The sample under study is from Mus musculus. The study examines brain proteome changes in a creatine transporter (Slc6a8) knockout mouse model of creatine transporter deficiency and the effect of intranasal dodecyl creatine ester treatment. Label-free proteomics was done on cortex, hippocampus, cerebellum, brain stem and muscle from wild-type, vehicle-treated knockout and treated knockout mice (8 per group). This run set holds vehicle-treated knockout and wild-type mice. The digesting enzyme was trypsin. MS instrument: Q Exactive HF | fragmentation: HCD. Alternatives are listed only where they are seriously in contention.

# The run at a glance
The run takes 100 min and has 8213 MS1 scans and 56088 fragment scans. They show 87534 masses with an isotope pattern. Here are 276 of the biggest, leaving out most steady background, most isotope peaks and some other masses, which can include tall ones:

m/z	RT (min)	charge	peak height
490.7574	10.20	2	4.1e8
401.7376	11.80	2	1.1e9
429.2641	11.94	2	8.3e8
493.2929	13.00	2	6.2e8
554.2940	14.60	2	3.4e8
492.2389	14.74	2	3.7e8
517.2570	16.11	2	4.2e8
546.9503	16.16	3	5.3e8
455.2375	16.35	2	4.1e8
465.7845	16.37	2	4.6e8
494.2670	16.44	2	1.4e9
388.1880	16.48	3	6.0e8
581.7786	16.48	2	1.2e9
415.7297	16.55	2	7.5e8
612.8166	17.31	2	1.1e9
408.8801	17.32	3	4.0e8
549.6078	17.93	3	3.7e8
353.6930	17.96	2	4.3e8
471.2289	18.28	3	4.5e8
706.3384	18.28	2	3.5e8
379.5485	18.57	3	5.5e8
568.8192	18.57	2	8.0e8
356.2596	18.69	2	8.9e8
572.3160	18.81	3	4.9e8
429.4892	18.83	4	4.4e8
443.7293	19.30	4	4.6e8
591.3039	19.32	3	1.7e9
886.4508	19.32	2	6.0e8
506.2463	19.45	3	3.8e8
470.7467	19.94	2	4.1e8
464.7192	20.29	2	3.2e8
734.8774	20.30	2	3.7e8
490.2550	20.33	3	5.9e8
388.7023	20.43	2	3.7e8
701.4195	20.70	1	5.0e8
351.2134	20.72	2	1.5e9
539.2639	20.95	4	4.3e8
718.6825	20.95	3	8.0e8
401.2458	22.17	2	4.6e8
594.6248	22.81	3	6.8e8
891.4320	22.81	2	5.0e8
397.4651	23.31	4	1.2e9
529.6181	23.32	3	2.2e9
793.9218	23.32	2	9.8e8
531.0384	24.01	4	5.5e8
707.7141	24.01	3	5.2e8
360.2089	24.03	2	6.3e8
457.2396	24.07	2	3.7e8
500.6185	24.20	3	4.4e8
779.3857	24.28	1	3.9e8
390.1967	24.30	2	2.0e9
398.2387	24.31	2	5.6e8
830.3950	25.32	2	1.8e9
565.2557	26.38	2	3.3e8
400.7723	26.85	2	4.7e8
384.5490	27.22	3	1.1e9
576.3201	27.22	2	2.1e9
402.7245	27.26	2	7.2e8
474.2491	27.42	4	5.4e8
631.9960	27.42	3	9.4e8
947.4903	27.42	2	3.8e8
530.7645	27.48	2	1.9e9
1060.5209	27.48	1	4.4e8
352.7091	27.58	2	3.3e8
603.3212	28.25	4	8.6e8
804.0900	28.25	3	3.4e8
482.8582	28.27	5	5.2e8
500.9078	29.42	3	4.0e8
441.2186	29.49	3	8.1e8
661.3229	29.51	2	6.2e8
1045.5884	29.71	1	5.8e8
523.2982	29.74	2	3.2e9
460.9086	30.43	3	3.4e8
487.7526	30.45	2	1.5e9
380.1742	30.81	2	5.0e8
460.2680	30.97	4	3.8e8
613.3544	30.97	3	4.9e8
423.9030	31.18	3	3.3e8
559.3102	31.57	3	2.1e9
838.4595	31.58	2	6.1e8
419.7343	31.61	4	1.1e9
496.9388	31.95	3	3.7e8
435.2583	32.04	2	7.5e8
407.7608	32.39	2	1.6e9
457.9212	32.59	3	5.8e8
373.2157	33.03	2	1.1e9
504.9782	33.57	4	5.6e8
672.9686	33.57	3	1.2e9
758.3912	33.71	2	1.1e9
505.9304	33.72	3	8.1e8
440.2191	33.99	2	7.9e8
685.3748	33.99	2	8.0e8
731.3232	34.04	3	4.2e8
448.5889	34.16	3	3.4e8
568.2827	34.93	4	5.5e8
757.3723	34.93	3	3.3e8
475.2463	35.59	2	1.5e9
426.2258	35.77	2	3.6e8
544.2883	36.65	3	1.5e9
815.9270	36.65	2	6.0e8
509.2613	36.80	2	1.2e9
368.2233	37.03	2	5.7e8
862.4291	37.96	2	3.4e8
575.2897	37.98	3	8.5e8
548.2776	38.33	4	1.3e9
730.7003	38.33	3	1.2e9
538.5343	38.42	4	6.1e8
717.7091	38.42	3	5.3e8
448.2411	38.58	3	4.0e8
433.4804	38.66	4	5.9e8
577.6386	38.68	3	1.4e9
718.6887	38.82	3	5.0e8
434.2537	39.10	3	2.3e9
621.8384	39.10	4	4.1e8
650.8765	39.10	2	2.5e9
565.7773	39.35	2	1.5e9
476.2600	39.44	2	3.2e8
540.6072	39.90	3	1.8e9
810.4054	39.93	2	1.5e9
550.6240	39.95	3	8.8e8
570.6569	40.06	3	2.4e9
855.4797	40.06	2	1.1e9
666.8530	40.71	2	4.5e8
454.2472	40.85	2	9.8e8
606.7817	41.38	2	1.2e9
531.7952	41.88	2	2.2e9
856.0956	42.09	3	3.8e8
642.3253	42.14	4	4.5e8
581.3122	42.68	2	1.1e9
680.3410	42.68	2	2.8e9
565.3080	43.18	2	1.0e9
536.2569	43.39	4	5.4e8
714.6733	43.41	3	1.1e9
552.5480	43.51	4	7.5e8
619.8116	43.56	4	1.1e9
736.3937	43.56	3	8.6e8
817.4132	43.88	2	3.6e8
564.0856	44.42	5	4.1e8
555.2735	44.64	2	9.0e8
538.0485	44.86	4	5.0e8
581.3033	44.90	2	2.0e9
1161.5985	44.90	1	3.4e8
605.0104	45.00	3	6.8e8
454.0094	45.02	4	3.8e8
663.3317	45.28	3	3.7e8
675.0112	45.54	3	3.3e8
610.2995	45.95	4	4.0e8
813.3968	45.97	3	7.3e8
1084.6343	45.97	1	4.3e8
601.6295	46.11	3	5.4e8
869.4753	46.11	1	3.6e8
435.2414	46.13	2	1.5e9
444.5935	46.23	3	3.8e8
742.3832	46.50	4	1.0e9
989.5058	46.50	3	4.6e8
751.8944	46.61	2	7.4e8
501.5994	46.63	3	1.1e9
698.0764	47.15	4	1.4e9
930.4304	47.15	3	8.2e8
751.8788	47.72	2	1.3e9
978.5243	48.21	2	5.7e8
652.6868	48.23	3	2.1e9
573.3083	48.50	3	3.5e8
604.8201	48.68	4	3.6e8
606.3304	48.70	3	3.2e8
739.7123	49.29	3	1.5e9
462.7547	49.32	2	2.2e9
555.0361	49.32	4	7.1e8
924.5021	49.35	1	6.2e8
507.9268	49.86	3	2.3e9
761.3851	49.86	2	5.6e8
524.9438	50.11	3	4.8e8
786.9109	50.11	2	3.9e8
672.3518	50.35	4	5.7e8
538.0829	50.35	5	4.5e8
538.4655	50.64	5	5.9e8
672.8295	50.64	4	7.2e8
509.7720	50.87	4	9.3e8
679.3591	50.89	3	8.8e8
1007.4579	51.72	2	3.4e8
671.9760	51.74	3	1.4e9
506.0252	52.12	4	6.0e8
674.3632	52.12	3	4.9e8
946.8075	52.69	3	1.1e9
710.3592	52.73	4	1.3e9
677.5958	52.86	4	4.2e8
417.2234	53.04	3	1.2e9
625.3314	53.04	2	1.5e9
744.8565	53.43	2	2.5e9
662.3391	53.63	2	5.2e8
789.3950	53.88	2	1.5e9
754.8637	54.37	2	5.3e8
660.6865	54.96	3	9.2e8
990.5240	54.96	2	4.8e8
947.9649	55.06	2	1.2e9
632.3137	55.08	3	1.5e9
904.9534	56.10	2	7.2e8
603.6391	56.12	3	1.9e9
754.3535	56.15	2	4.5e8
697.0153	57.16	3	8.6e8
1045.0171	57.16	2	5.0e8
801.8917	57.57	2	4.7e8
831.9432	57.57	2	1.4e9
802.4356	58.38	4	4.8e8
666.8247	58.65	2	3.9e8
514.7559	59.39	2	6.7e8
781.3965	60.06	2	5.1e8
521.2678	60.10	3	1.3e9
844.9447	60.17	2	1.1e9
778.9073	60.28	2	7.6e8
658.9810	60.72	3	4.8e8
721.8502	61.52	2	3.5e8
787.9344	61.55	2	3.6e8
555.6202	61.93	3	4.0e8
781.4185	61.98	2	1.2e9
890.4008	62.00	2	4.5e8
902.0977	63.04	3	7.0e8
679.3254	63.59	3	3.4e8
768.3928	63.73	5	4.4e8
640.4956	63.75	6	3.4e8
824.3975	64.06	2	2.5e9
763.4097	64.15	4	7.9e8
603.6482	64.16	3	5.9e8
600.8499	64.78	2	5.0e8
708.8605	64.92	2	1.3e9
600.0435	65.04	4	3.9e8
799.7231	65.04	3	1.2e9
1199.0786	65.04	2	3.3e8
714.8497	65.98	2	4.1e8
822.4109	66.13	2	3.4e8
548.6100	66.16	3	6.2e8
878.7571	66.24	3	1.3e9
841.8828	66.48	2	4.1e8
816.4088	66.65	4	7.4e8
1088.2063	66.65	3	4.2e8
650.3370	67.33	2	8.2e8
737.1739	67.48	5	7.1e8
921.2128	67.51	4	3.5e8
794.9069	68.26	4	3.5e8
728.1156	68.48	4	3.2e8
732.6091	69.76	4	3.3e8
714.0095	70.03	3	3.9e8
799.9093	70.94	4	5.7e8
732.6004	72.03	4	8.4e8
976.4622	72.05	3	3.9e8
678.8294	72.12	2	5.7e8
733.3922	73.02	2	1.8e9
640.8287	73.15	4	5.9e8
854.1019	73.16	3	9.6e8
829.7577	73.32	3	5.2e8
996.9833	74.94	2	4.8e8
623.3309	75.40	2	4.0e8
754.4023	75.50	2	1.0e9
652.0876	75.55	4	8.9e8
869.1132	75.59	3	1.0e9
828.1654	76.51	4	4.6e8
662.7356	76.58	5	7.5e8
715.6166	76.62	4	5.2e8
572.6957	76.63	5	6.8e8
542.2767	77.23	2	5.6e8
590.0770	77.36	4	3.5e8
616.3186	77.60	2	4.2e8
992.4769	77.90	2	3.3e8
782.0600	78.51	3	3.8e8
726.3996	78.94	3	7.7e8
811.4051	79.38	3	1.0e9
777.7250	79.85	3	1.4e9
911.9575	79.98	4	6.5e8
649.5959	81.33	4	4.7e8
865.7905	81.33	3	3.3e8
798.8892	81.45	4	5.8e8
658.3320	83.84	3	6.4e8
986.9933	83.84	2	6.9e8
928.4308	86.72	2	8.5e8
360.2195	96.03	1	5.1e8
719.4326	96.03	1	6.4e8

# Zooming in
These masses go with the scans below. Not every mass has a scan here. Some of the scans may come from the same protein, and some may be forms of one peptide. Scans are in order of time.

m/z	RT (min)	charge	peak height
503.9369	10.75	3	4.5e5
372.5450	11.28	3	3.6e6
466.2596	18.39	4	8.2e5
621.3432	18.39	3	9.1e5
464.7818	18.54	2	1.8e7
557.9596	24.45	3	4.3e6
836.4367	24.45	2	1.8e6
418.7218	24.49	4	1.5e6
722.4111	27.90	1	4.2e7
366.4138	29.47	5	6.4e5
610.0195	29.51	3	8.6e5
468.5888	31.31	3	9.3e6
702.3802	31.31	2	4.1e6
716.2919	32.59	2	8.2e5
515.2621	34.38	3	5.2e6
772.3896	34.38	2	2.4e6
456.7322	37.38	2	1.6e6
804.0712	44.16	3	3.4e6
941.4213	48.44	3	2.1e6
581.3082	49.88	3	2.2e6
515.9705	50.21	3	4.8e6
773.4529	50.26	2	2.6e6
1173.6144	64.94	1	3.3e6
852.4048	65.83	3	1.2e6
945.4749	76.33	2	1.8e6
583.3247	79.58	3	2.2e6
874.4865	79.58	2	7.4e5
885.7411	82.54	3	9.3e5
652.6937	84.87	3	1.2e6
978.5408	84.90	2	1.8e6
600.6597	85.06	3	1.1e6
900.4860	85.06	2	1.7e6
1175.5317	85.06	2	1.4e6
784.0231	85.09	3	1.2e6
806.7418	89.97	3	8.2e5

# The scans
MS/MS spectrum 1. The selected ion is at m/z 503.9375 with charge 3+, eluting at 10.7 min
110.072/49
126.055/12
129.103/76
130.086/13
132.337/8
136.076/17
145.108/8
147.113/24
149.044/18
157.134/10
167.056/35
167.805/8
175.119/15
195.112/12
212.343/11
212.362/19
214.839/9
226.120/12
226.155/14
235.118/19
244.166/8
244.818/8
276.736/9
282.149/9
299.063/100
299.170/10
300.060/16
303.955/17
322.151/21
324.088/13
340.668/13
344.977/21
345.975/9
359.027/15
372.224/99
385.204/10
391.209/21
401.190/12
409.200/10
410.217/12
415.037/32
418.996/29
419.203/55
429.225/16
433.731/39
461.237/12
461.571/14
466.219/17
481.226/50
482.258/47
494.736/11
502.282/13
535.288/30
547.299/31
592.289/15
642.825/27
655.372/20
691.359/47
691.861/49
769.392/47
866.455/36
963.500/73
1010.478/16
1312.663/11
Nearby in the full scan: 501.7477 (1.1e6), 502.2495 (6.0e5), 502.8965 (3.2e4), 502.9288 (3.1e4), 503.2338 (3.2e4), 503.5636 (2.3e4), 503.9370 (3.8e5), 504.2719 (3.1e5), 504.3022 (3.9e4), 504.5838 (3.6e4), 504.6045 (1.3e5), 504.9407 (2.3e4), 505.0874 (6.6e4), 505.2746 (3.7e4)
Likeliest peptide: KPPSHPPPHYPGAK - 99%
Source protein: Dysferlin (Dysf, Q9ESD7)
Ion assignments: 147.113 y1; 372.224 y4; 535.288 y5; 769.392 y7; 385.204 y7^2; 866.455 y8; 433.731 y8^2; 963.500 y9; 482.258 y9^2; 642.825 y12^2; 691.359 y13^2; 461.237 y13^3; 226.155 b2; 547.299 b5; 129.103 y1-H2O; 130.086 y1-NH3; 226.120 PGA internal; 322.151 PSH internal; 419.203 PPSH internal; 429.225 HPPP internal; 592.289 PPPHY internal; 110.072 immonium H; 136.076 immonium Y; 461.571 y13^3+i; 691.861 y13^2+i

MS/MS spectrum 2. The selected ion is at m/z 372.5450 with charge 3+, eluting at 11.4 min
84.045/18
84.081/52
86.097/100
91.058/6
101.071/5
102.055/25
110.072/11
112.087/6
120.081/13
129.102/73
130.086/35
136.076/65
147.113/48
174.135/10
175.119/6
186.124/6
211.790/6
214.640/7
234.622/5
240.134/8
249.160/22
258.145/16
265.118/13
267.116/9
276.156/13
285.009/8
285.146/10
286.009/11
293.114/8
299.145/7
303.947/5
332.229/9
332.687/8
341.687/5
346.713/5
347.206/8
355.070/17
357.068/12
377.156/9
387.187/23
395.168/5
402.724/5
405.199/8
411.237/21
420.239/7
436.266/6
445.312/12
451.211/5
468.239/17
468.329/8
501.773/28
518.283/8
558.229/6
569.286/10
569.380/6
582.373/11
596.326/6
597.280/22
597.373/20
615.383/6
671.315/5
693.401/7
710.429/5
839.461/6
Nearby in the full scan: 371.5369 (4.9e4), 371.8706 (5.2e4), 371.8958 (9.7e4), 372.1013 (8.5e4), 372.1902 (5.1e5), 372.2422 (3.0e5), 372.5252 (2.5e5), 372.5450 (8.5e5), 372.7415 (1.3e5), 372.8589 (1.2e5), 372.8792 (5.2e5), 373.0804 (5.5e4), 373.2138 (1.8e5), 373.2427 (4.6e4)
Likeliest peptide: GAVRLNVEEK via the M+1 peak - 65%; anything else - 35%
Source protein: Ras GTPase-activating protein-binding protein 1 (G3bp1, P97855), if the peptide is right
Ion assignments: 147.113 y1; 276.156 y2; 405.199 y3; 249.160 b5^2; 710.429 b7; 839.461 b8; 420.239 b8^2; 129.102 y1-H2O; 130.086 y1-NH3; 258.145 y2-H2O; 387.187 y3-H2O; 693.401 b7-NH3; 346.713 b7-H2O^2; 347.206 b7-NH3^2; 411.237 b8-H2O^2; 101.071 a2; 84.045 immonium E-H2O; 84.081 immonium K-NH3; 86.097 immonium L/I; 102.055 immonium E; 112.087 immonium R-NH3

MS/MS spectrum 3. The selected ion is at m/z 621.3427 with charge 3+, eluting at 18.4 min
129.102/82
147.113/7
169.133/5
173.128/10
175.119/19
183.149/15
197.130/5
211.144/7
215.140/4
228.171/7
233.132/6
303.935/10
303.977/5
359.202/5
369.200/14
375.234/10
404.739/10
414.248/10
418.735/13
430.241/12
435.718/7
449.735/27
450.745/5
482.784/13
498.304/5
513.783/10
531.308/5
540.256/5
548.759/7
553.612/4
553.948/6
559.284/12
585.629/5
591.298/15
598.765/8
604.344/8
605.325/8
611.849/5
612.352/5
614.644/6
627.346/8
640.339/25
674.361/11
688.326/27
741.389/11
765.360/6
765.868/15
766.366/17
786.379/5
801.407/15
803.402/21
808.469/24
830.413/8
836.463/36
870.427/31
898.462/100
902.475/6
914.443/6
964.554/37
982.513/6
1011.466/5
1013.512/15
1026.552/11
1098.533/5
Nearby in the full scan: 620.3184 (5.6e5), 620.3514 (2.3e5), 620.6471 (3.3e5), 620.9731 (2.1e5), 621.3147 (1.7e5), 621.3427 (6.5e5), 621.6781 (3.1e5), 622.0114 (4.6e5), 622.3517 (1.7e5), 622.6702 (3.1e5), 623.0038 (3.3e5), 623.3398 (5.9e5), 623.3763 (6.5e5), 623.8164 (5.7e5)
Likeliest peptide: RKEPEPVKPLEEAPSR - 99%
Source protein: Protein phosphatase 1 regulatory subunit 3A (Ppp1r3a, Q99MR9)
Ion assignments: 175.119 y1; 359.202 y3; 430.241 y4; 559.284 y5; 688.326 y6; 801.407 y7; 898.462 y8; 449.735 y8^2; 1026.552 y9; 513.783 y9^2; 611.849 y11^2; 414.248 b3; 640.339 b5; 369.200 b6^2; 836.463 b7; 418.735 b7^2; 964.554 b8; 482.784 b8^2; 531.308 b9^2; 808.469 a7; 169.133 PV-CO internal; 183.149 PL-CO internal; 197.130 PV internal; 211.144 PL internal; 228.171 VK internal; 612.352 y11^2+i

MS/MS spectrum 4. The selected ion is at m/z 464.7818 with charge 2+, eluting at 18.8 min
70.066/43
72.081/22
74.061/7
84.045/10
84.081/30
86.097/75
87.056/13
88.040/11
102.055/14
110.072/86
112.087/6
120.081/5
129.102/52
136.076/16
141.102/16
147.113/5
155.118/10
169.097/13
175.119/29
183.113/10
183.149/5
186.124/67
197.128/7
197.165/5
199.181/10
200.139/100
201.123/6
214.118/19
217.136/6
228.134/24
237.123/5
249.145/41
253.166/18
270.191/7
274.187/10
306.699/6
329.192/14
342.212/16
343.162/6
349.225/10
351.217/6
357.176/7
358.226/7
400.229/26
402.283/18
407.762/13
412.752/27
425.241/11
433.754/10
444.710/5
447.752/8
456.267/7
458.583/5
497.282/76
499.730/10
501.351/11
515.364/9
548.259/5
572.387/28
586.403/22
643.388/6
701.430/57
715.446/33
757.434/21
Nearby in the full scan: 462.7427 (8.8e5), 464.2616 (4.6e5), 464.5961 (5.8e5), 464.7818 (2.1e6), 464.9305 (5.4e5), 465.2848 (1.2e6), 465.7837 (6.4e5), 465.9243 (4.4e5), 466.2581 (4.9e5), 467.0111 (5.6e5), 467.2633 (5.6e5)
Likeliest peptide: NVEAVLRK - 70%; anything else - 30%
Ion assignments: 147.113 y1; 515.364 y4; 586.403 y5; 715.446 y6; 358.226 y6^2; 407.762 y7^2; 214.118 b2; 343.162 b3; 129.102 y1-H2O; 349.225 y6-H2O^2; 87.056 a1; 186.124 a2; 456.267 parent-NH3^2; 72.081 immonium V; 84.045 immonium E-H2O; 84.081 immonium K-NH3; 86.097 immonium L/I; 102.055 immonium E; 112.087 immonium R-NH3

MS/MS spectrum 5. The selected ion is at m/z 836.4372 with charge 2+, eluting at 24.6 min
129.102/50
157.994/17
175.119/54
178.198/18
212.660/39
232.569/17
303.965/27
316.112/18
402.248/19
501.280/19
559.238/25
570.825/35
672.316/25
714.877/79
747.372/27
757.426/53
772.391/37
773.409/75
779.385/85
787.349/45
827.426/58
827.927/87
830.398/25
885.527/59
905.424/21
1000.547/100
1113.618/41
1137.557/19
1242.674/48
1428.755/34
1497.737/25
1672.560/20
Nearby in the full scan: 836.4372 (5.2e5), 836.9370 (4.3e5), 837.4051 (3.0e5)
Likeliest peptide: KDGEEIDKNQINIR - 99%
Source protein: Myosin-binding protein C, slow-type (Mybpc1, A0A571BEN1)
Ion assignments: 175.119 y1; 402.248 y3; 757.426 y6; 885.527 y7; 1000.547 y8; 1113.618 y9; 1242.674 y10; 1428.755 y12; 714.877 y12^2; 772.391 y13^2; 559.238 b5; 672.316 b6; 787.349 b7; 1497.737 b13; 827.426 parent-H2O^2; 827.927 parent-NH3^2; 316.112 GEE internal

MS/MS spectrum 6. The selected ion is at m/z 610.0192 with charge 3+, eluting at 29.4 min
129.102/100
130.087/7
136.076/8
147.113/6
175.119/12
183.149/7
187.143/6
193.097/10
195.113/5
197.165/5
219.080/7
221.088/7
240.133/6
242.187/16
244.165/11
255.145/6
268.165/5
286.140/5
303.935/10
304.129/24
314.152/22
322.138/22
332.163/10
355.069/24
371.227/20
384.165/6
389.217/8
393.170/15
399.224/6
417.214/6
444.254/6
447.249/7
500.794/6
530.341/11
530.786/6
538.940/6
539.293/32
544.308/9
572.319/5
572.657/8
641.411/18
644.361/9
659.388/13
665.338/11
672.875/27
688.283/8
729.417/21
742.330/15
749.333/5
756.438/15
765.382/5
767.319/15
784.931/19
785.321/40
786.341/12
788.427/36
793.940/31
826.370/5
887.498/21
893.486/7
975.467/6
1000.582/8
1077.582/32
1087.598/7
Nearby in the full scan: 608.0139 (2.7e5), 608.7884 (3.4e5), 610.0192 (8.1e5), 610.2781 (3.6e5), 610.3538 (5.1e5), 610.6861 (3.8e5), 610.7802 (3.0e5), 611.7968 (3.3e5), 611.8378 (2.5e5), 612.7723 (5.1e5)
Likeliest peptide: LKELGPLPSHDAGRLPK - 99%
Source protein: Solute carrier family 41 member 3 (Slc41a3, Q921R8)
Ion assignments: 147.113 y1; 244.165 y2; 641.411 y6; 756.438 y7; 893.486 y8; 447.249 y8^2; 1077.582 y10; 539.293 y10^2; 644.361 y12^2; 672.875 y13^2; 729.417 y14^2; 793.940 y15^2; 242.187 b2; 371.227 b3; 129.102 y1-H2O; 130.087 y1-NH3; 530.786 y10-NH3^2; 784.931 y15-H2O^2; 268.165 LGP internal

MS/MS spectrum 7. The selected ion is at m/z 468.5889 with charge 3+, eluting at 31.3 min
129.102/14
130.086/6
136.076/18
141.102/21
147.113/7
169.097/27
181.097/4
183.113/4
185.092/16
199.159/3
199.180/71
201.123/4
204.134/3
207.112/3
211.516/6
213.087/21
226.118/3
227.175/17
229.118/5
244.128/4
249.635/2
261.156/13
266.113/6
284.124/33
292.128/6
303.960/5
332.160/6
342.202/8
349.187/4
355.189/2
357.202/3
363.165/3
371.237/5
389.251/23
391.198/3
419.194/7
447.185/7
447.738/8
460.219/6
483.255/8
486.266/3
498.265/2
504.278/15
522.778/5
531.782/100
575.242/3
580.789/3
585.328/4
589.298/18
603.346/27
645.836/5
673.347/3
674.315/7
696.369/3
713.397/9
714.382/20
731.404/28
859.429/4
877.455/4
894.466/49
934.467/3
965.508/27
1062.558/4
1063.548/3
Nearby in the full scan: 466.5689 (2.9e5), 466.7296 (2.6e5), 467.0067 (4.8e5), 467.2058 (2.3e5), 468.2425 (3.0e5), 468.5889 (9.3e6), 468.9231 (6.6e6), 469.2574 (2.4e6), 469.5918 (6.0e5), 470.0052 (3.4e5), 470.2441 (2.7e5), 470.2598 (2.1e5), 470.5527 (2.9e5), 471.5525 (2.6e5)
Likeliest peptide: ILDPAYQVDKGGK - 99%
Source protein: Myosin-binding protein C, slow-type (Mybpc1, A0A571BEN1)
Ion assignments: 147.113 y1; 204.134 y2; 261.156 y3; 389.251 y4; 504.278 y5; 603.346 y6; 731.404 y7; 894.466 y8; 447.738 y8^2; 965.508 y9; 483.255 y9^2; 1062.558 y10; 531.782 y10^2; 589.298 y11^2; 645.836 y12^2; 227.175 b2; 342.202 b3; 129.102 y1-H2O; 130.086 y1-NH3; 244.128 y3-NH3; 371.237 y4-H2O; 486.266 y5-H2O; 713.397 y7-H2O; 714.382 y7-NH3; 357.202 y7-H2O^2; 522.778 y10-H2O^2; 580.789 y11-NH3^2; 199.180 a2; 141.102 PA-CO internal; 169.097 PA internal; 185.092 DP-CO internal; 201.123 LD-CO internal; 213.087 DP internal; 229.118 LD internal; 284.124 DPA internal; 292.128 YQ internal; 332.160 PAY internal; 363.165 AYQ internal; 391.198 YQV internal; 447.185 DPAY internal; 460.219 PAYQ internal; 674.315 PAYQVD internal; 136.076 immonium Y

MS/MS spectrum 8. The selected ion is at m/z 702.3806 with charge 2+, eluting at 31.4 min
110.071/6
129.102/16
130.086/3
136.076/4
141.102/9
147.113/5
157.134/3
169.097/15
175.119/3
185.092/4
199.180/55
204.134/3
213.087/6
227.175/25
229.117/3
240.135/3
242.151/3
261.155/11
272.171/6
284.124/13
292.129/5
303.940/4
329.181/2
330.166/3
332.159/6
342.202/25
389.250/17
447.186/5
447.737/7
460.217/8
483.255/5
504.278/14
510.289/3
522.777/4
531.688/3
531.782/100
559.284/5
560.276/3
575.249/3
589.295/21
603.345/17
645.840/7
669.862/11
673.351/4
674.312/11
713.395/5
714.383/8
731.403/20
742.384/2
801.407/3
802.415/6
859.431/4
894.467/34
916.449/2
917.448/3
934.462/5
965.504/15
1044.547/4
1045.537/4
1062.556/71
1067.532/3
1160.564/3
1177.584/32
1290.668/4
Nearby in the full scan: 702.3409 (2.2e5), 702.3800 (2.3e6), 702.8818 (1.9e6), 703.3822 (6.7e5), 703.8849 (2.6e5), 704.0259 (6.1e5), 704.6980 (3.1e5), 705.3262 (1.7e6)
The same neutral mass as scan 7, at another charge and at about the same time. Recurring here: scan 7's y8, y8^2, y9, y9^2, y10, y10^2, y11^2 and y12^2.
Likeliest peptide: ILDPAYQVDKGGK - 99%
Source protein: Myosin-binding protein C, slow-type (Mybpc1, A0A571BEN1)
Ion assignments: 147.113 y1; 204.134 y2; 261.155 y3; 389.250 y4; 504.278 y5; 603.345 y6; 731.403 y7; 894.467 y8; 447.737 y8^2; 965.504 y9; 483.255 y9^2; 1062.556 y10; 531.782 y10^2; 1177.584 y11; 589.295 y11^2; 1290.668 y12; 645.840 y12^2; 227.175 b2; 342.202 b3; 510.289 b5; 673.351 b6; 801.407 b7; 129.102 y1-H2O; 130.086 y1-NH3; 713.395 y7-H2O; 714.383 y7-NH3; 1044.547 y10-H2O; 1045.537 y10-NH3; 522.777 y10-H2O^2; 1160.564 y11-NH3; 199.180 a2; 141.102 PA-CO internal; 169.097 PA internal; 185.092 DP-CO internal; 213.087 DP internal; 229.117 LD internal; 284.124 DPA internal; 292.129 YQ internal; 332.159 PAY internal; 447.186 DPAY internal; 460.217 PAYQ internal; 559.284 PAYQV internal; 674.312 PAYQVD internal; 136.076 immonium Y

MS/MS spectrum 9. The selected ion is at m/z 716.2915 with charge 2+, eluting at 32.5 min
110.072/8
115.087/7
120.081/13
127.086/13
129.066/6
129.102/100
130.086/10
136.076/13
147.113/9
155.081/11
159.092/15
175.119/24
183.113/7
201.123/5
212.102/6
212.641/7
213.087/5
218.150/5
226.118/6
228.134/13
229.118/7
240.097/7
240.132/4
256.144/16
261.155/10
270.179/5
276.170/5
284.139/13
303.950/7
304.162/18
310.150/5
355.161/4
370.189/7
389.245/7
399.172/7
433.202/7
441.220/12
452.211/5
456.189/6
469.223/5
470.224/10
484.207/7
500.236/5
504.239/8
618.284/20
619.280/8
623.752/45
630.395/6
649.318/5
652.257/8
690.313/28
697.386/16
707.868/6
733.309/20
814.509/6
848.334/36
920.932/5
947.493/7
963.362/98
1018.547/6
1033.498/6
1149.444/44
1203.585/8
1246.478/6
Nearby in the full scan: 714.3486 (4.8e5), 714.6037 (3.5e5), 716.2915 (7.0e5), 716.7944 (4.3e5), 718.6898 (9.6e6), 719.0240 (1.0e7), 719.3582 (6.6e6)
Likeliest peptide: AGGPWDDDNAEER - 99%
Source protein: Microtubule-associated protein (Map4, A0A0G2JFH2)
Ion assignments: 175.119 y1; 304.162 y2; 433.202 y3; 504.239 y4; 618.284 y5; 733.309 y6; 848.334 y7; 963.362 y8; 1149.444 y9; 1246.478 y10; 623.752 y10^2; 652.257 y11^2; 129.066 b2; 469.223 b5; 441.220 a5; 127.086 GP-CO internal; 155.081 GP internal; 212.102 GGP internal; 256.144 PW-CO internal; 284.139 PW internal; 456.189 GPWD internal; 159.092 immonium W

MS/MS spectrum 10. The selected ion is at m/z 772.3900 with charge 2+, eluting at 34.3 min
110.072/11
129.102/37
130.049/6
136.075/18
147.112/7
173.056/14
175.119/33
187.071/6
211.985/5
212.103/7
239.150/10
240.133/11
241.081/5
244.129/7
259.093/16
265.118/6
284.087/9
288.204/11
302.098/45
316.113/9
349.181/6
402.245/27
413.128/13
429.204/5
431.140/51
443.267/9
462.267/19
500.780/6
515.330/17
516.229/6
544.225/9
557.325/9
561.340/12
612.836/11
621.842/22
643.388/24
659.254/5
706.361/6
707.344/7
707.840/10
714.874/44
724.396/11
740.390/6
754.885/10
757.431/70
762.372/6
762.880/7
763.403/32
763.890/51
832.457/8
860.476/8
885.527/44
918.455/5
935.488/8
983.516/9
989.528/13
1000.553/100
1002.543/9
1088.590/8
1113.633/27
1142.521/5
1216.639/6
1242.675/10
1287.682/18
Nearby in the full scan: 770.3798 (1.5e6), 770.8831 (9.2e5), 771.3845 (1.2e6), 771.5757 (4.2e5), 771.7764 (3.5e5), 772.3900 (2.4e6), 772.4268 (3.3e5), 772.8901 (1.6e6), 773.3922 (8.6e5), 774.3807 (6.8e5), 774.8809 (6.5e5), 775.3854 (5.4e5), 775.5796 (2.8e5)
Compared with scan 5, this peptide measures about 128.09 Da lighter. Recurring here: scan 5's y1, y3, y6, y7, y8, y9, y10 and y12^2. Moved by the same mass: that scan's b5 to 431.140 (b4 here), b6 to 544.225 (b5 here), b7 to 659.254 (b6 here).
Likeliest peptide: DGEEIDKNQINIR - 99%
Source protein: Myosin-binding protein C, slow-type (Mybpc1, A0A571BEN1)
Ion assignments: 175.119 y1; 288.204 y2; 402.245 y3; 515.330 y4; 643.388 y5; 757.431 y6; 885.527 y7; 443.267 y7^2; 1000.553 y8; 500.780 y8^2; 1113.633 y9; 557.325 y9^2; 1242.675 y10; 621.842 y10^2; 714.874 y12^2; 173.056 b2; 302.098 b3; 431.140 b4; 544.225 b5; 659.254 b6; 612.836 y10-H2O^2; 706.361 y12-NH3^2; 284.087 b3-H2O; 413.128 b4-H2O; 516.229 a5; 187.071 GE internal; 241.081 EE-H2O internal; 244.129 DK internal; 259.093 EE internal; 316.113 GEE internal

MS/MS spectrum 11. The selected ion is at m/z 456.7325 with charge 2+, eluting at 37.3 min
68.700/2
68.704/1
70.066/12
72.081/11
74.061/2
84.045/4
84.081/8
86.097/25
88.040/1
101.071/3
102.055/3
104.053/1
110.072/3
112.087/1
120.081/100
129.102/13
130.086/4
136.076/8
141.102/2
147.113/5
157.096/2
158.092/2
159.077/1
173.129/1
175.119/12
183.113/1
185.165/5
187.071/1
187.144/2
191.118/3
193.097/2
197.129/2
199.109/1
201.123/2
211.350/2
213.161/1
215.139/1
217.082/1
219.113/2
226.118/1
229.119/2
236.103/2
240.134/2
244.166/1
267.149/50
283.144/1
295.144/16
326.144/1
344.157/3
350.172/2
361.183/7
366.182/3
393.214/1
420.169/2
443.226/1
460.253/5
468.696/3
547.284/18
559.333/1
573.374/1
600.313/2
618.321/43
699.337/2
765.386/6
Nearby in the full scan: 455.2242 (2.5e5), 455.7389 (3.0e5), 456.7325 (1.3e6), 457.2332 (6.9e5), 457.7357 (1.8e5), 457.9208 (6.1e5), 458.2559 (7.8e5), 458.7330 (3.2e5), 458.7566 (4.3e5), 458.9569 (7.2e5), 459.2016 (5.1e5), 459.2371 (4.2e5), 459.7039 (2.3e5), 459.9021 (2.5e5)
Likeliest peptide: FFASVGER - 99%
Source protein: Dysferlin (Dysf, Q9ESD7)
Ion assignments: 175.119 y1; 361.183 y3; 460.253 y4; 547.284 y5; 618.321 y6; 765.386 y7; 295.144 b2; 366.182 b3; 158.092 y1-NH3; 344.157 y3-NH3; 443.226 y4-NH3; 600.313 y6-H2O; 267.149 a2; 129.102 VG-CO internal; 157.096 VG internal; 159.077 AS internal; 187.071 GE internal; 191.118 FA-CO internal; 219.113 FA internal; 72.081 immonium V; 84.045 immonium E-H2O; 102.055 immonium E; 112.087 immonium R-NH3; 120.081 immonium F

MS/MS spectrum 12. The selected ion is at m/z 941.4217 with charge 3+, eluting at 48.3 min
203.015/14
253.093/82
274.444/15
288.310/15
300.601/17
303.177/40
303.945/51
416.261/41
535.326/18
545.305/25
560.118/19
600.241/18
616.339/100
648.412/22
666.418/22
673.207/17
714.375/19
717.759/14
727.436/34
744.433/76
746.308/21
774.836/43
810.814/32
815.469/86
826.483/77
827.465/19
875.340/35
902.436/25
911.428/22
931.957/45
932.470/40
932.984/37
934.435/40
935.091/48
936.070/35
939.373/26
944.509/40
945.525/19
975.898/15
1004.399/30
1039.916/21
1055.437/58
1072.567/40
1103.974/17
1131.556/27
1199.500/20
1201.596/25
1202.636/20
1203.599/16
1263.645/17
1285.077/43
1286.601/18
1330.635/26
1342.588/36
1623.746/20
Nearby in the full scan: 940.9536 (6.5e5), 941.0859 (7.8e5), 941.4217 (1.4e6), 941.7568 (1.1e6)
Likeliest peptide: no reliable match

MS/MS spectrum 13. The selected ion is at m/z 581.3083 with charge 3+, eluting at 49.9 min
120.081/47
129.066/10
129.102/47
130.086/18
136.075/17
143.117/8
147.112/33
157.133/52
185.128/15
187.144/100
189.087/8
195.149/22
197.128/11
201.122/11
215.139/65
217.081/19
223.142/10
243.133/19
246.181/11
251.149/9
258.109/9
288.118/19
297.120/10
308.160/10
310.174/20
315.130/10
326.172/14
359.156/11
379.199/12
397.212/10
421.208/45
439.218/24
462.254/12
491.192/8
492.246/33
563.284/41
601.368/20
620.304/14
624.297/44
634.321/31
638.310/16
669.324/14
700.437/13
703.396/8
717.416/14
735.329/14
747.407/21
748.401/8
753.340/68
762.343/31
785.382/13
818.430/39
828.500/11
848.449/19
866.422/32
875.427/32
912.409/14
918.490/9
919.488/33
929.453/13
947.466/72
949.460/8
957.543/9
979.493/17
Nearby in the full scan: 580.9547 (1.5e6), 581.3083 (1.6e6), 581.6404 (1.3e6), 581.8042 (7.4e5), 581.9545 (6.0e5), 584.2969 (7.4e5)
Likeliest peptide: KFSSSTFEQVNQLVK - 90%
Source protein: Vitamin D-binding protein (Gc, P21614)
Ion assignments: 147.112 y1; 246.181 y2; 601.368 y5; 700.437 y6; 828.500 y7; 957.543 y8; 638.310 b6; 785.382 b7; 129.102 y1-H2O; 130.086 y1-NH3; 620.304 b6-H2O; 120.081 immonium F
Looks chimeric with: SKC[+57.0215]DITGLIEGQEYK (3+), giving 310.174 y2; 439.218 y3; 491.192 b4; 624.297 y5; 753.340 y6; 762.343 b7; 866.422 y7; 875.427 b8

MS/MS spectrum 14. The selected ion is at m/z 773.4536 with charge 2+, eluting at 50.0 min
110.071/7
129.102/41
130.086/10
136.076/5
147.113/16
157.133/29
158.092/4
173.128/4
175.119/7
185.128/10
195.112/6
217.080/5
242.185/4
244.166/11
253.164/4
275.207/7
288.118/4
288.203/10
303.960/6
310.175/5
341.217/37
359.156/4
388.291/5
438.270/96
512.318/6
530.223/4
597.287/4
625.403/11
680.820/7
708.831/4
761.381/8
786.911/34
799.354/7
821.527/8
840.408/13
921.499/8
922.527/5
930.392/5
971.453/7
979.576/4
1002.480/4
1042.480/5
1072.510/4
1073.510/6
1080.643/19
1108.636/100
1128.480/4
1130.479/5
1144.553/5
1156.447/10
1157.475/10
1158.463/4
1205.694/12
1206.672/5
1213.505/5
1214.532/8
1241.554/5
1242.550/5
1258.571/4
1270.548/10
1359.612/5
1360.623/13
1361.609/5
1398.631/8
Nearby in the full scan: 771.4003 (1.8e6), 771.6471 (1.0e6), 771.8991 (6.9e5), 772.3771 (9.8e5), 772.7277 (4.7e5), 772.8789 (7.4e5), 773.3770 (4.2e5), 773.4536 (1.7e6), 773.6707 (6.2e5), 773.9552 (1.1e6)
Likeliest peptide: LRLEIPVTGEPPPK - 99%
Source protein: Myosin-binding protein C, slow-type (Mybpc1, A0A571BEN1)
Ion assignments: 147.113 y1; 244.166 y2; 341.217 y3; 438.270 y4; 921.499 y9; 512.318 b4; 625.403 b5; 821.527 b7; 1108.636 b10; 1205.694 b11; 129.102 y1-H2O; 130.086 y1-NH3; 253.164 b2-NH3; 1080.643 a10; 195.112 PP internal; 288.118 TGE internal

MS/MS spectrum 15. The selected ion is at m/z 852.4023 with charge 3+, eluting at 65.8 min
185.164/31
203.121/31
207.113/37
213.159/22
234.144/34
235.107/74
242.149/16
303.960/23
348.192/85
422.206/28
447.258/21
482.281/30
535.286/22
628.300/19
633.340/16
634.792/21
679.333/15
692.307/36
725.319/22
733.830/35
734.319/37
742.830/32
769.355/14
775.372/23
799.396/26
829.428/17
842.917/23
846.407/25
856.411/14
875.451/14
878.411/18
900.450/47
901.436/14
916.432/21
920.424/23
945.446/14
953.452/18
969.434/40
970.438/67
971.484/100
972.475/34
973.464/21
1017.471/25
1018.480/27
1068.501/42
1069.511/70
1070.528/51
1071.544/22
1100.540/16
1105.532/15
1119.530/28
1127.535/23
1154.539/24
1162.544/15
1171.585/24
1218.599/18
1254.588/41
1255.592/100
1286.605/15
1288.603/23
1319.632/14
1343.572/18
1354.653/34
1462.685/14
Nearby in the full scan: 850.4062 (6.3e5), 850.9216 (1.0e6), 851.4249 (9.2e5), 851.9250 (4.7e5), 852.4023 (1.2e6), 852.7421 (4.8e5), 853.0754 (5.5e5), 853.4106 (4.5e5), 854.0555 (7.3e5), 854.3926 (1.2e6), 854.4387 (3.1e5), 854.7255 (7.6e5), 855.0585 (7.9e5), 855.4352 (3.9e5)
Likeliest peptide: VMDWDRLTHNDTVATTYLGMSK via the M+1 peak - 99%
Source protein: Dysferlin (Dysf, Q9ESD7)
Ion assignments: 234.144 y2; 422.206 y4; 535.286 y5; 799.396 y7; 900.450 y8; 971.484 y9; 1171.585 y11; 1286.605 y12; 769.355 y14^2; 1162.544 y20^2; 775.372 y20^3; 916.432 b7; 1017.471 b8; 1154.539 b9; 634.792 b10^2; 692.307 b11^2; 742.830 b12^2; 878.411 b15^2; 733.830 b12-H2O^2; 734.319 b12-NH3^2; 920.424 b16-NH3^2; 203.121 a2; 846.407 parent-NH3^3; 1018.480 b8+i

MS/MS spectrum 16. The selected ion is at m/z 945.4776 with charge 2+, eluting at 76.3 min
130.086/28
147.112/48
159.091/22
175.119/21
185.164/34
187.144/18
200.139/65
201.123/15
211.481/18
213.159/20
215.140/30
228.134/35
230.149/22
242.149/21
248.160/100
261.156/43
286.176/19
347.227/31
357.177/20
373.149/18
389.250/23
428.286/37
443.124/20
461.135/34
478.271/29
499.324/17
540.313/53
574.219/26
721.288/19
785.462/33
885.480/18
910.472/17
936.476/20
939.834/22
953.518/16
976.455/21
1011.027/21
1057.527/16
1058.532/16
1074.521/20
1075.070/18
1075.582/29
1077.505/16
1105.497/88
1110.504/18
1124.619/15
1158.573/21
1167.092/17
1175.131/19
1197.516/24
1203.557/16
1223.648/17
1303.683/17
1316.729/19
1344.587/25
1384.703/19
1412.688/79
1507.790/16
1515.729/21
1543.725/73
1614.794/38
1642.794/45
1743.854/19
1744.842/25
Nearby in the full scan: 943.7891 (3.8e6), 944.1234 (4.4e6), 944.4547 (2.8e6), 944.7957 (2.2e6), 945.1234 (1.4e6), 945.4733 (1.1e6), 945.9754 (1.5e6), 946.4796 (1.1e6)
Likeliest peptide: C[+39.9949]STELFVREPPIMVTK - 70%; anything else - 30%
Source protein: Myosin-binding protein C, slow-type (Mybpc1, A0A571BEN1), if the peptide is right
Ion assignments: 147.112 y1; 248.160 y2; 347.227 y3; 478.271 y4; 785.462 y7; 1316.729 y11; 461.135 b4; 574.219 b5; 721.288 b6; 976.455 b8; 1105.497 b9; 1412.688 b12; 1543.725 b13; 1642.794 b14; 1743.854 b15; 130.086 y1-NH3; 230.149 y2-H2O; 443.124 b4-H2O; 1077.505 a9; 1515.729 a13; 1614.794 a14; 936.476 parent-H2O^2; 201.123 VT internal; 1744.842 b15+i

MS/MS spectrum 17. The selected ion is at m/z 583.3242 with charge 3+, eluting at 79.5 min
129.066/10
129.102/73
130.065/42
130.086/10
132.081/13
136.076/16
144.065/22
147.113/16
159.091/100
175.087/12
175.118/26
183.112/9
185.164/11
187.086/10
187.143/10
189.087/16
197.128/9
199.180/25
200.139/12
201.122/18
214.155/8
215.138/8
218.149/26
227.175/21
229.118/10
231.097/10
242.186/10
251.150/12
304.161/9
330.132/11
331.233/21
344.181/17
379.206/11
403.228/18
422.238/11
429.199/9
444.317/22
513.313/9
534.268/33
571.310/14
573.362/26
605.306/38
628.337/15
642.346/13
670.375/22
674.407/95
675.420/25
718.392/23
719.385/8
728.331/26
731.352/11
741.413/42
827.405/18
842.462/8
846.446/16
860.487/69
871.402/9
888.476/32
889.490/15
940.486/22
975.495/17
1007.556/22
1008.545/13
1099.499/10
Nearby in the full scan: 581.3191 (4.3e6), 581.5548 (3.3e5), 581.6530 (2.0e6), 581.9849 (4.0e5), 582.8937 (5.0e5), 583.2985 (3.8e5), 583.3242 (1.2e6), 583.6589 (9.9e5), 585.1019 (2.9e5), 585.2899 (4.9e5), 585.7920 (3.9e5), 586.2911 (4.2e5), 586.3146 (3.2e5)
Likeliest peptide: LKAEEVAFWTELLAK - 99%
Source protein: Carboxylesterase 1C (Ces1c, P23953)
Ion assignments: 147.113 y1; 218.149 y2; 331.233 y3; 444.317 y4; 573.362 y5; 674.407 y6; 860.487 y7; 1007.556 y8; 242.186 b2; 571.310 b5; 670.375 b6; 741.413 b7; 888.476 b8; 129.102 y1-H2O; 130.086 y1-NH3; 200.139 y2-H2O; 201.122 y2-NH3; 199.180 LL-CO internal; 227.175 LL internal; 229.118 EV internal; 231.097 TE internal; 330.132 AEE internal; 344.181 TEL internal; 429.199 AEEV internal; 159.091 immonium W

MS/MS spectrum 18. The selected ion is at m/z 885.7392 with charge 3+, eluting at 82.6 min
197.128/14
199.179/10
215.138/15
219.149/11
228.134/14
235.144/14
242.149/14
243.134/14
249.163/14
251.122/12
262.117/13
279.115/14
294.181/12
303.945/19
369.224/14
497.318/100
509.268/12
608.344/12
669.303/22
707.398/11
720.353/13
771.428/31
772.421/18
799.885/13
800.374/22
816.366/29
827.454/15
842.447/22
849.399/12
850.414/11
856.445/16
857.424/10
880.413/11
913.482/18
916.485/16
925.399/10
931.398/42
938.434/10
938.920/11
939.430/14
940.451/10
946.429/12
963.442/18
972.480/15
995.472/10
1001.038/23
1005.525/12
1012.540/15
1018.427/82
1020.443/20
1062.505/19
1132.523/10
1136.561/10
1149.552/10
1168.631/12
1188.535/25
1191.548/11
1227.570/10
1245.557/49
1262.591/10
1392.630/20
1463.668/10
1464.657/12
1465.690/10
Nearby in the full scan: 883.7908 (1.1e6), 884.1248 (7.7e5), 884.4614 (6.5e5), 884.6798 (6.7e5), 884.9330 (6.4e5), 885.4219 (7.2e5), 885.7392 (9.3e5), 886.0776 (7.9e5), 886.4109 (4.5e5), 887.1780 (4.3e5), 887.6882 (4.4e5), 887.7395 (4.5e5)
Likeliest peptide: VYDTQLENVEAFGGLSDFC[+57.0215]NTFK via the M+1 peak - 99%
Source protein: Dysferlin (Dysf, Q9ESD7)
Ion assignments: 294.181 y2; 509.268 y4; 669.303 y5; 816.366 y6; 931.398 y7; 1018.427 y8; 1188.535 y10; 1245.557 y11; 1392.630 y12; 1463.668 y13; 720.353 b6; 849.399 b7; 963.442 b8; 1062.505 b9; 1191.548 b10; 1262.591 b11; 235.144 a2; 228.134 GGL internal; 262.117 FGG internal

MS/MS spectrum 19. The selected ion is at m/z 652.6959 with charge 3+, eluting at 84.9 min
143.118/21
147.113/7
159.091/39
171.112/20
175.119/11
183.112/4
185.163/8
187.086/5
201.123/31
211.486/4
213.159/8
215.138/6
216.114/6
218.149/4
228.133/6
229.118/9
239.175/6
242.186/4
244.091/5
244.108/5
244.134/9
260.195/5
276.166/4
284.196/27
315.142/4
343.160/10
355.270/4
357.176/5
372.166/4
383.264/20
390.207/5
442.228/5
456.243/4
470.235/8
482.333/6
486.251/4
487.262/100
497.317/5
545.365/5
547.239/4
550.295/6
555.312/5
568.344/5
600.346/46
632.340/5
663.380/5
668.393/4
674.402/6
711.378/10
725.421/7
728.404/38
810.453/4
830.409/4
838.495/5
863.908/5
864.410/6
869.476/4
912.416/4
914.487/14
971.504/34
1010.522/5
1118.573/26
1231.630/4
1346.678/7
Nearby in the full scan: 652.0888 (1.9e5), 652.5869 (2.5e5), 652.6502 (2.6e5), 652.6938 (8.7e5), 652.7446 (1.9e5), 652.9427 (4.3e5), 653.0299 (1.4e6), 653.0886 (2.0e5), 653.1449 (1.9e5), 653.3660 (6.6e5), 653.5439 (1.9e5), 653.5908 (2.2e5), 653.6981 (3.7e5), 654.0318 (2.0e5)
Likeliest peptide: AVIVVQDIFGWQLPNTR - 99%
Source protein: Carboxymethylenebutenolidase homolog (Cmbl, Q8R1G2)
Ion assignments: 175.119 y1; 276.166 y2; 390.207 y3; 487.262 y4; 244.134 y4^2; 600.346 y5; 728.404 y6; 914.487 y7; 971.504 y8; 486.251 y8^2; 1118.573 y9; 1346.678 y11; 171.112 b2; 284.196 b3; 383.264 b4; 482.333 b5; 725.421 b7; 838.495 b8; 470.235 y4-NH3; 711.378 y6-NH3; 143.118 a2; 355.270 a4; 185.163 VI-CO internal; 201.123 DI-CO internal; 213.159 VI internal; 216.114 GW-CO internal; 228.133 VQ internal; 229.118 DI internal; 244.091 QD internal; 244.108 GW internal; 315.142 WQ internal; 343.160 VQD internal; 357.176 QDI internal; 372.166 GWQ internal; 442.228 VVQD internal; 456.243 VQDI internal; 159.091 immonium W

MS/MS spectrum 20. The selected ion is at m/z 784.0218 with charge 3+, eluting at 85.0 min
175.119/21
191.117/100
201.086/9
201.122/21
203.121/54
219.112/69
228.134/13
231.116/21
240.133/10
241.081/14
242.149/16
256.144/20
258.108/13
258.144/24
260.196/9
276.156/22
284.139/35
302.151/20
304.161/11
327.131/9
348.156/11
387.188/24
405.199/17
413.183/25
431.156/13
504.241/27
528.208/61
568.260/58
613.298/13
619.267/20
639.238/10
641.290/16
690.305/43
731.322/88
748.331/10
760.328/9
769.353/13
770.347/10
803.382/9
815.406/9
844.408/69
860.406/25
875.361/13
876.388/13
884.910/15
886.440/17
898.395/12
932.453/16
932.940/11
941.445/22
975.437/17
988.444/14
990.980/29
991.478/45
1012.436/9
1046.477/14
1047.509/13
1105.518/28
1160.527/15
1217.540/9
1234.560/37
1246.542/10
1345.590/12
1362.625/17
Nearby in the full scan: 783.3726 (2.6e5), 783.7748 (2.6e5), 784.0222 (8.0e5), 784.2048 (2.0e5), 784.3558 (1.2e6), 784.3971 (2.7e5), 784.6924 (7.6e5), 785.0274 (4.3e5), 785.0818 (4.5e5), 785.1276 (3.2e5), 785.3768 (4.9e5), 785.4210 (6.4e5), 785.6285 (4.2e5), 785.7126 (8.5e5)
Likeliest peptide: AFEPWEDIQENFLYYEEK - 99%
Source protein: C->U-editing enzyme APOBEC-2 (Apobec2, Q9WV35)
Ion assignments: 276.156 y2; 405.199 y3; 568.260 y4; 731.322 y5; 844.408 y6; 991.478 y7; 1105.518 y8; 1234.560 y9; 1362.625 y10; 219.112 b2; 348.156 b3; 760.328 b6; 875.361 b7; 988.444 b8; 258.144 y2-H2O; 387.188 y3-H2O; 1217.540 y9-NH3; 1345.590 y10-NH3; 191.117 a2; 242.149 IQ internal; 256.144 PW-CO internal; 258.108 QE internal; 284.139 PW internal; 327.131 YY internal; 413.183 EPW internal; 431.156 WED internal; 528.208 PWED internal; 641.290 PWEDI internal; 769.353 PWEDIQ internal

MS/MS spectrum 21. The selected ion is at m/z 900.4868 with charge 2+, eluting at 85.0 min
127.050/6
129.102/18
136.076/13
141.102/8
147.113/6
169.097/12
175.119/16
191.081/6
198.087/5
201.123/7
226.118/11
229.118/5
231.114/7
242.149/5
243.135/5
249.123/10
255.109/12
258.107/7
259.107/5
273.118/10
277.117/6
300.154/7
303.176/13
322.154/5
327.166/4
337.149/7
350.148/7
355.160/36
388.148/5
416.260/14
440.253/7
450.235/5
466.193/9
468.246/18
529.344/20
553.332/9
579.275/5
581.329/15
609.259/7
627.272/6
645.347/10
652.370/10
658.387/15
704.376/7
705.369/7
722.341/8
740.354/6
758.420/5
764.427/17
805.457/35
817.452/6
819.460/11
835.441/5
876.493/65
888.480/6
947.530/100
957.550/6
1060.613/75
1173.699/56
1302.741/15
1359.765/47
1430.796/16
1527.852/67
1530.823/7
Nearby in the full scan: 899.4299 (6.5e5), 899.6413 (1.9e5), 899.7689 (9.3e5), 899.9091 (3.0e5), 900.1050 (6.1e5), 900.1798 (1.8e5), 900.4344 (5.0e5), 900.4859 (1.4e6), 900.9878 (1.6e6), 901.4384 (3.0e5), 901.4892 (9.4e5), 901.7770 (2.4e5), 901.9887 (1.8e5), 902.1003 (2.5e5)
Likeliest peptide: GSQPAGELLAAFELIQR - 99%
Source protein: Dysferlin (Dysf, Q9ESD7)
Ion assignments: 175.119 y1; 303.176 y2; 416.260 y3; 529.344 y4; 658.387 y5; 805.457 y6; 876.493 y7; 947.530 y8; 1060.613 y9; 1173.699 y10; 1302.741 y11; 1359.765 y12; 1430.796 y13; 1527.852 y14; 764.427 y14^2; 273.118 b3; 627.272 b7; 740.354 b8; 819.460 y15-H2O^2; 127.050 b2-H2O; 255.109 b3-H2O; 609.259 b7-H2O; 722.341 b8-H2O; 141.102 PA-CO internal; 169.097 PA internal; 226.118 QP internal; 242.149 IQ internal; 243.135 EL internal; 249.123 FE-CO internal; 258.107 AGE internal; 259.107 FE-H2O internal; 277.117 FE internal; 300.154 GEL internal; 355.160 PAGE internal; 468.246 PAGEL internal; 581.329 PAGELL internal

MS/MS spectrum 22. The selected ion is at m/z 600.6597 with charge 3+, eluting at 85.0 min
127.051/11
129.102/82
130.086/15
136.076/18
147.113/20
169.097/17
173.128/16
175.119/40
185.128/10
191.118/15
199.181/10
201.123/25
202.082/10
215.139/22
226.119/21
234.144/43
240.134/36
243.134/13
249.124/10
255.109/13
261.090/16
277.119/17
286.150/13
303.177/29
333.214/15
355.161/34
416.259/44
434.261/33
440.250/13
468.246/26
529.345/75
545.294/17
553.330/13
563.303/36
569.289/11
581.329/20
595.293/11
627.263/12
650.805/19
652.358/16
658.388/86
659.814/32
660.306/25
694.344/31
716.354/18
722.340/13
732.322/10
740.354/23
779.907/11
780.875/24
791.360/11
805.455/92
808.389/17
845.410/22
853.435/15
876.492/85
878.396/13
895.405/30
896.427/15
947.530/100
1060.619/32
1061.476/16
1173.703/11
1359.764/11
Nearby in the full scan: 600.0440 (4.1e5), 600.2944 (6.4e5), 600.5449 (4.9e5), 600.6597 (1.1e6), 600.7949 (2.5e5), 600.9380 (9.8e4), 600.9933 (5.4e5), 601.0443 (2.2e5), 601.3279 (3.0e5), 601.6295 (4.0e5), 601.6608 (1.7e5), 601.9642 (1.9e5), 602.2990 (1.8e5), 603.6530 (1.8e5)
The same neutral mass as scan 21, in a different charge state and at about the same time. The peaks in common include that scan's y4, y5, y6, y7, y8, y9, y10 and y12.
Likeliest peptide: GSQPAGELLAAFELIQR - 99%
Source protein: Dysferlin (Dysf, Q9ESD7)
Ion assignments: 175.119 y1; 303.177 y2; 416.259 y3; 529.345 y4; 658.388 y5; 805.455 y6; 876.492 y7; 947.530 y8; 1060.619 y9; 1173.703 y10; 1359.764 y12; 740.354 b8; 853.435 b9; 286.150 y2-NH3; 127.051 b2-H2O; 255.109 b3-H2O; 722.340 b8-H2O; 169.097 PA internal; 185.128 LA internal; 215.139 EL-CO internal; 226.119 QP internal; 243.134 EL internal; 249.124 FE-CO internal; 277.119 FE internal; 355.161 PAGE internal; 468.246 PAGEL internal; 581.329 PAGELL internal

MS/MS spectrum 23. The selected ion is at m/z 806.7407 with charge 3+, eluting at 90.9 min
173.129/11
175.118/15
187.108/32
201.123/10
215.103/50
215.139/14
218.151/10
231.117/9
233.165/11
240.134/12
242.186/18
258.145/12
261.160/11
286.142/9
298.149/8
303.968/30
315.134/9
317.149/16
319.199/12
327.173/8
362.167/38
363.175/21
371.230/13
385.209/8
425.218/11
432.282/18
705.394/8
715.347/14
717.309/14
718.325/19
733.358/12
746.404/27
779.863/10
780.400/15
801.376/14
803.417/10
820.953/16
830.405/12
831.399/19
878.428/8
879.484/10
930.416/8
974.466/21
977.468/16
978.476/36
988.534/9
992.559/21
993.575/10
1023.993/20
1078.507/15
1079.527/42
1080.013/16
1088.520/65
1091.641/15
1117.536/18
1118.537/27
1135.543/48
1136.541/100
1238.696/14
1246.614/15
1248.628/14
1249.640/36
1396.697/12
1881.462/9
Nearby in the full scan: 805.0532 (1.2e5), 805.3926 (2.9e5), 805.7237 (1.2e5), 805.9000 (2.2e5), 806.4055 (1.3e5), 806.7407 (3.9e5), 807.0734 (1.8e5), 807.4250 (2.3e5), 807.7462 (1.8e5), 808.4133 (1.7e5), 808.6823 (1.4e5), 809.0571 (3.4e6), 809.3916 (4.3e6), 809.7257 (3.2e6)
Likeliest peptide: no confident match
Several fragments fit a peptide of similar m/z: IKEVTERAEDEEEINAELTAK (3+), giving 218.151 y2; 242.186 b2; 319.199 y3; 371.230 b3; 432.282 y4; 746.404 y7; 988.534 y9; 1246.614 y11

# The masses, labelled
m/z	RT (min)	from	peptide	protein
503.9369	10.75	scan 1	KPPSHPPPHYPGAK	Dysf
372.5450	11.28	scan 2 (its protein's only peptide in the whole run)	GAVRLNVEEK via the M+1 peak (uncertain)	G3bp1, if the peptide is right (rests on one peptide)
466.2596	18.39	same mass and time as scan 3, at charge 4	RKEPEPVKPLEEAPSR	Ppp1r3a
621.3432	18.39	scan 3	RKEPEPVKPLEEAPSR	Ppp1r3a
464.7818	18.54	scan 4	NVEAVLRK (uncertain)	-
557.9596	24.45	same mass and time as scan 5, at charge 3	KDGEEIDKNQINIR	Mybpc1
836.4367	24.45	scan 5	KDGEEIDKNQINIR	Mybpc1
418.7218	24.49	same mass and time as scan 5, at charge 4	KDGEEIDKNQINIR	Mybpc1
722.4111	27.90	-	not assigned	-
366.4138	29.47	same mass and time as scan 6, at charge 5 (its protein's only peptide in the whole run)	LKELGPLPSHDAGRLPK	Slc41a3 (rests on one peptide)
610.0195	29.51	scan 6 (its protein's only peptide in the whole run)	LKELGPLPSHDAGRLPK	Slc41a3 (rests on one peptide)
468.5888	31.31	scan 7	ILDPAYQVDKGGK	Mybpc1
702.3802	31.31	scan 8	ILDPAYQVDKGGK	Mybpc1
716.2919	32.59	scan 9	AGGPWDDDNAEER	Map4
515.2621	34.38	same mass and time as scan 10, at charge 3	DGEEIDKNQINIR	Mybpc1
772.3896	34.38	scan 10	DGEEIDKNQINIR	Mybpc1
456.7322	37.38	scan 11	FFASVGER	Dysf
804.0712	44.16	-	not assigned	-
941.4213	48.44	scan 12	not assigned	-
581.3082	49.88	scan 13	KFSSSTFEQVNQLVK	Gc
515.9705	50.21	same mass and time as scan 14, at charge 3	LRLEIPVTGEPPPK	Mybpc1
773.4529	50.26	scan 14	LRLEIPVTGEPPPK	Mybpc1
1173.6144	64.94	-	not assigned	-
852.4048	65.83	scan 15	VMDWDRLTHNDTVATTYLGMSK via the M+1 peak	Dysf
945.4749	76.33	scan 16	C[+39.9949]STELFVREPPIMVTK (uncertain)	Mybpc1, if the peptide is right
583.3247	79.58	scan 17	LKAEEVAFWTELLAK	Ces1c
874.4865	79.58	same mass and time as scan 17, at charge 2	LKAEEVAFWTELLAK	Ces1c
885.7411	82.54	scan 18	VYDTQLENVEAFGGLSDFC[+57.0215]NTFK via the M+1 peak	Dysf
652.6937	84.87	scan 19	AVIVVQDIFGWQLPNTR	Cmbl
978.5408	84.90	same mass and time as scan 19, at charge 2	AVIVVQDIFGWQLPNTR	Cmbl
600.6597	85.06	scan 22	GSQPAGELLAAFELIQR	Dysf
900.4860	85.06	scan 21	GSQPAGELLAAFELIQR	Dysf
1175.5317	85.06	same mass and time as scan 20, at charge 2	AFEPWEDIQENFLYYEEK	Apobec2
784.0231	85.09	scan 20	AFEPWEDIQENFLYYEEK	Apobec2
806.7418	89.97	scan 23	not assigned	-

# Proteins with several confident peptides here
- Scans 1, 11, 15, 18, 21 and 22: 5 peptides of Dysferlin (Dysf, Q9ESD7). These scans cover residues 190-203, 465-486, 1273-1289, 1491-1498 and 1514-1536 of its 2090 residues.
- Scans 5, 7, 8, 10 and 14: 4 peptides of Myosin-binding protein C, slow-type (Mybpc1, A0A571BEN1). These scans cover residues 244-256, 530-543 and 844-857 of its 1139 residues. Scan 16 may belong here too.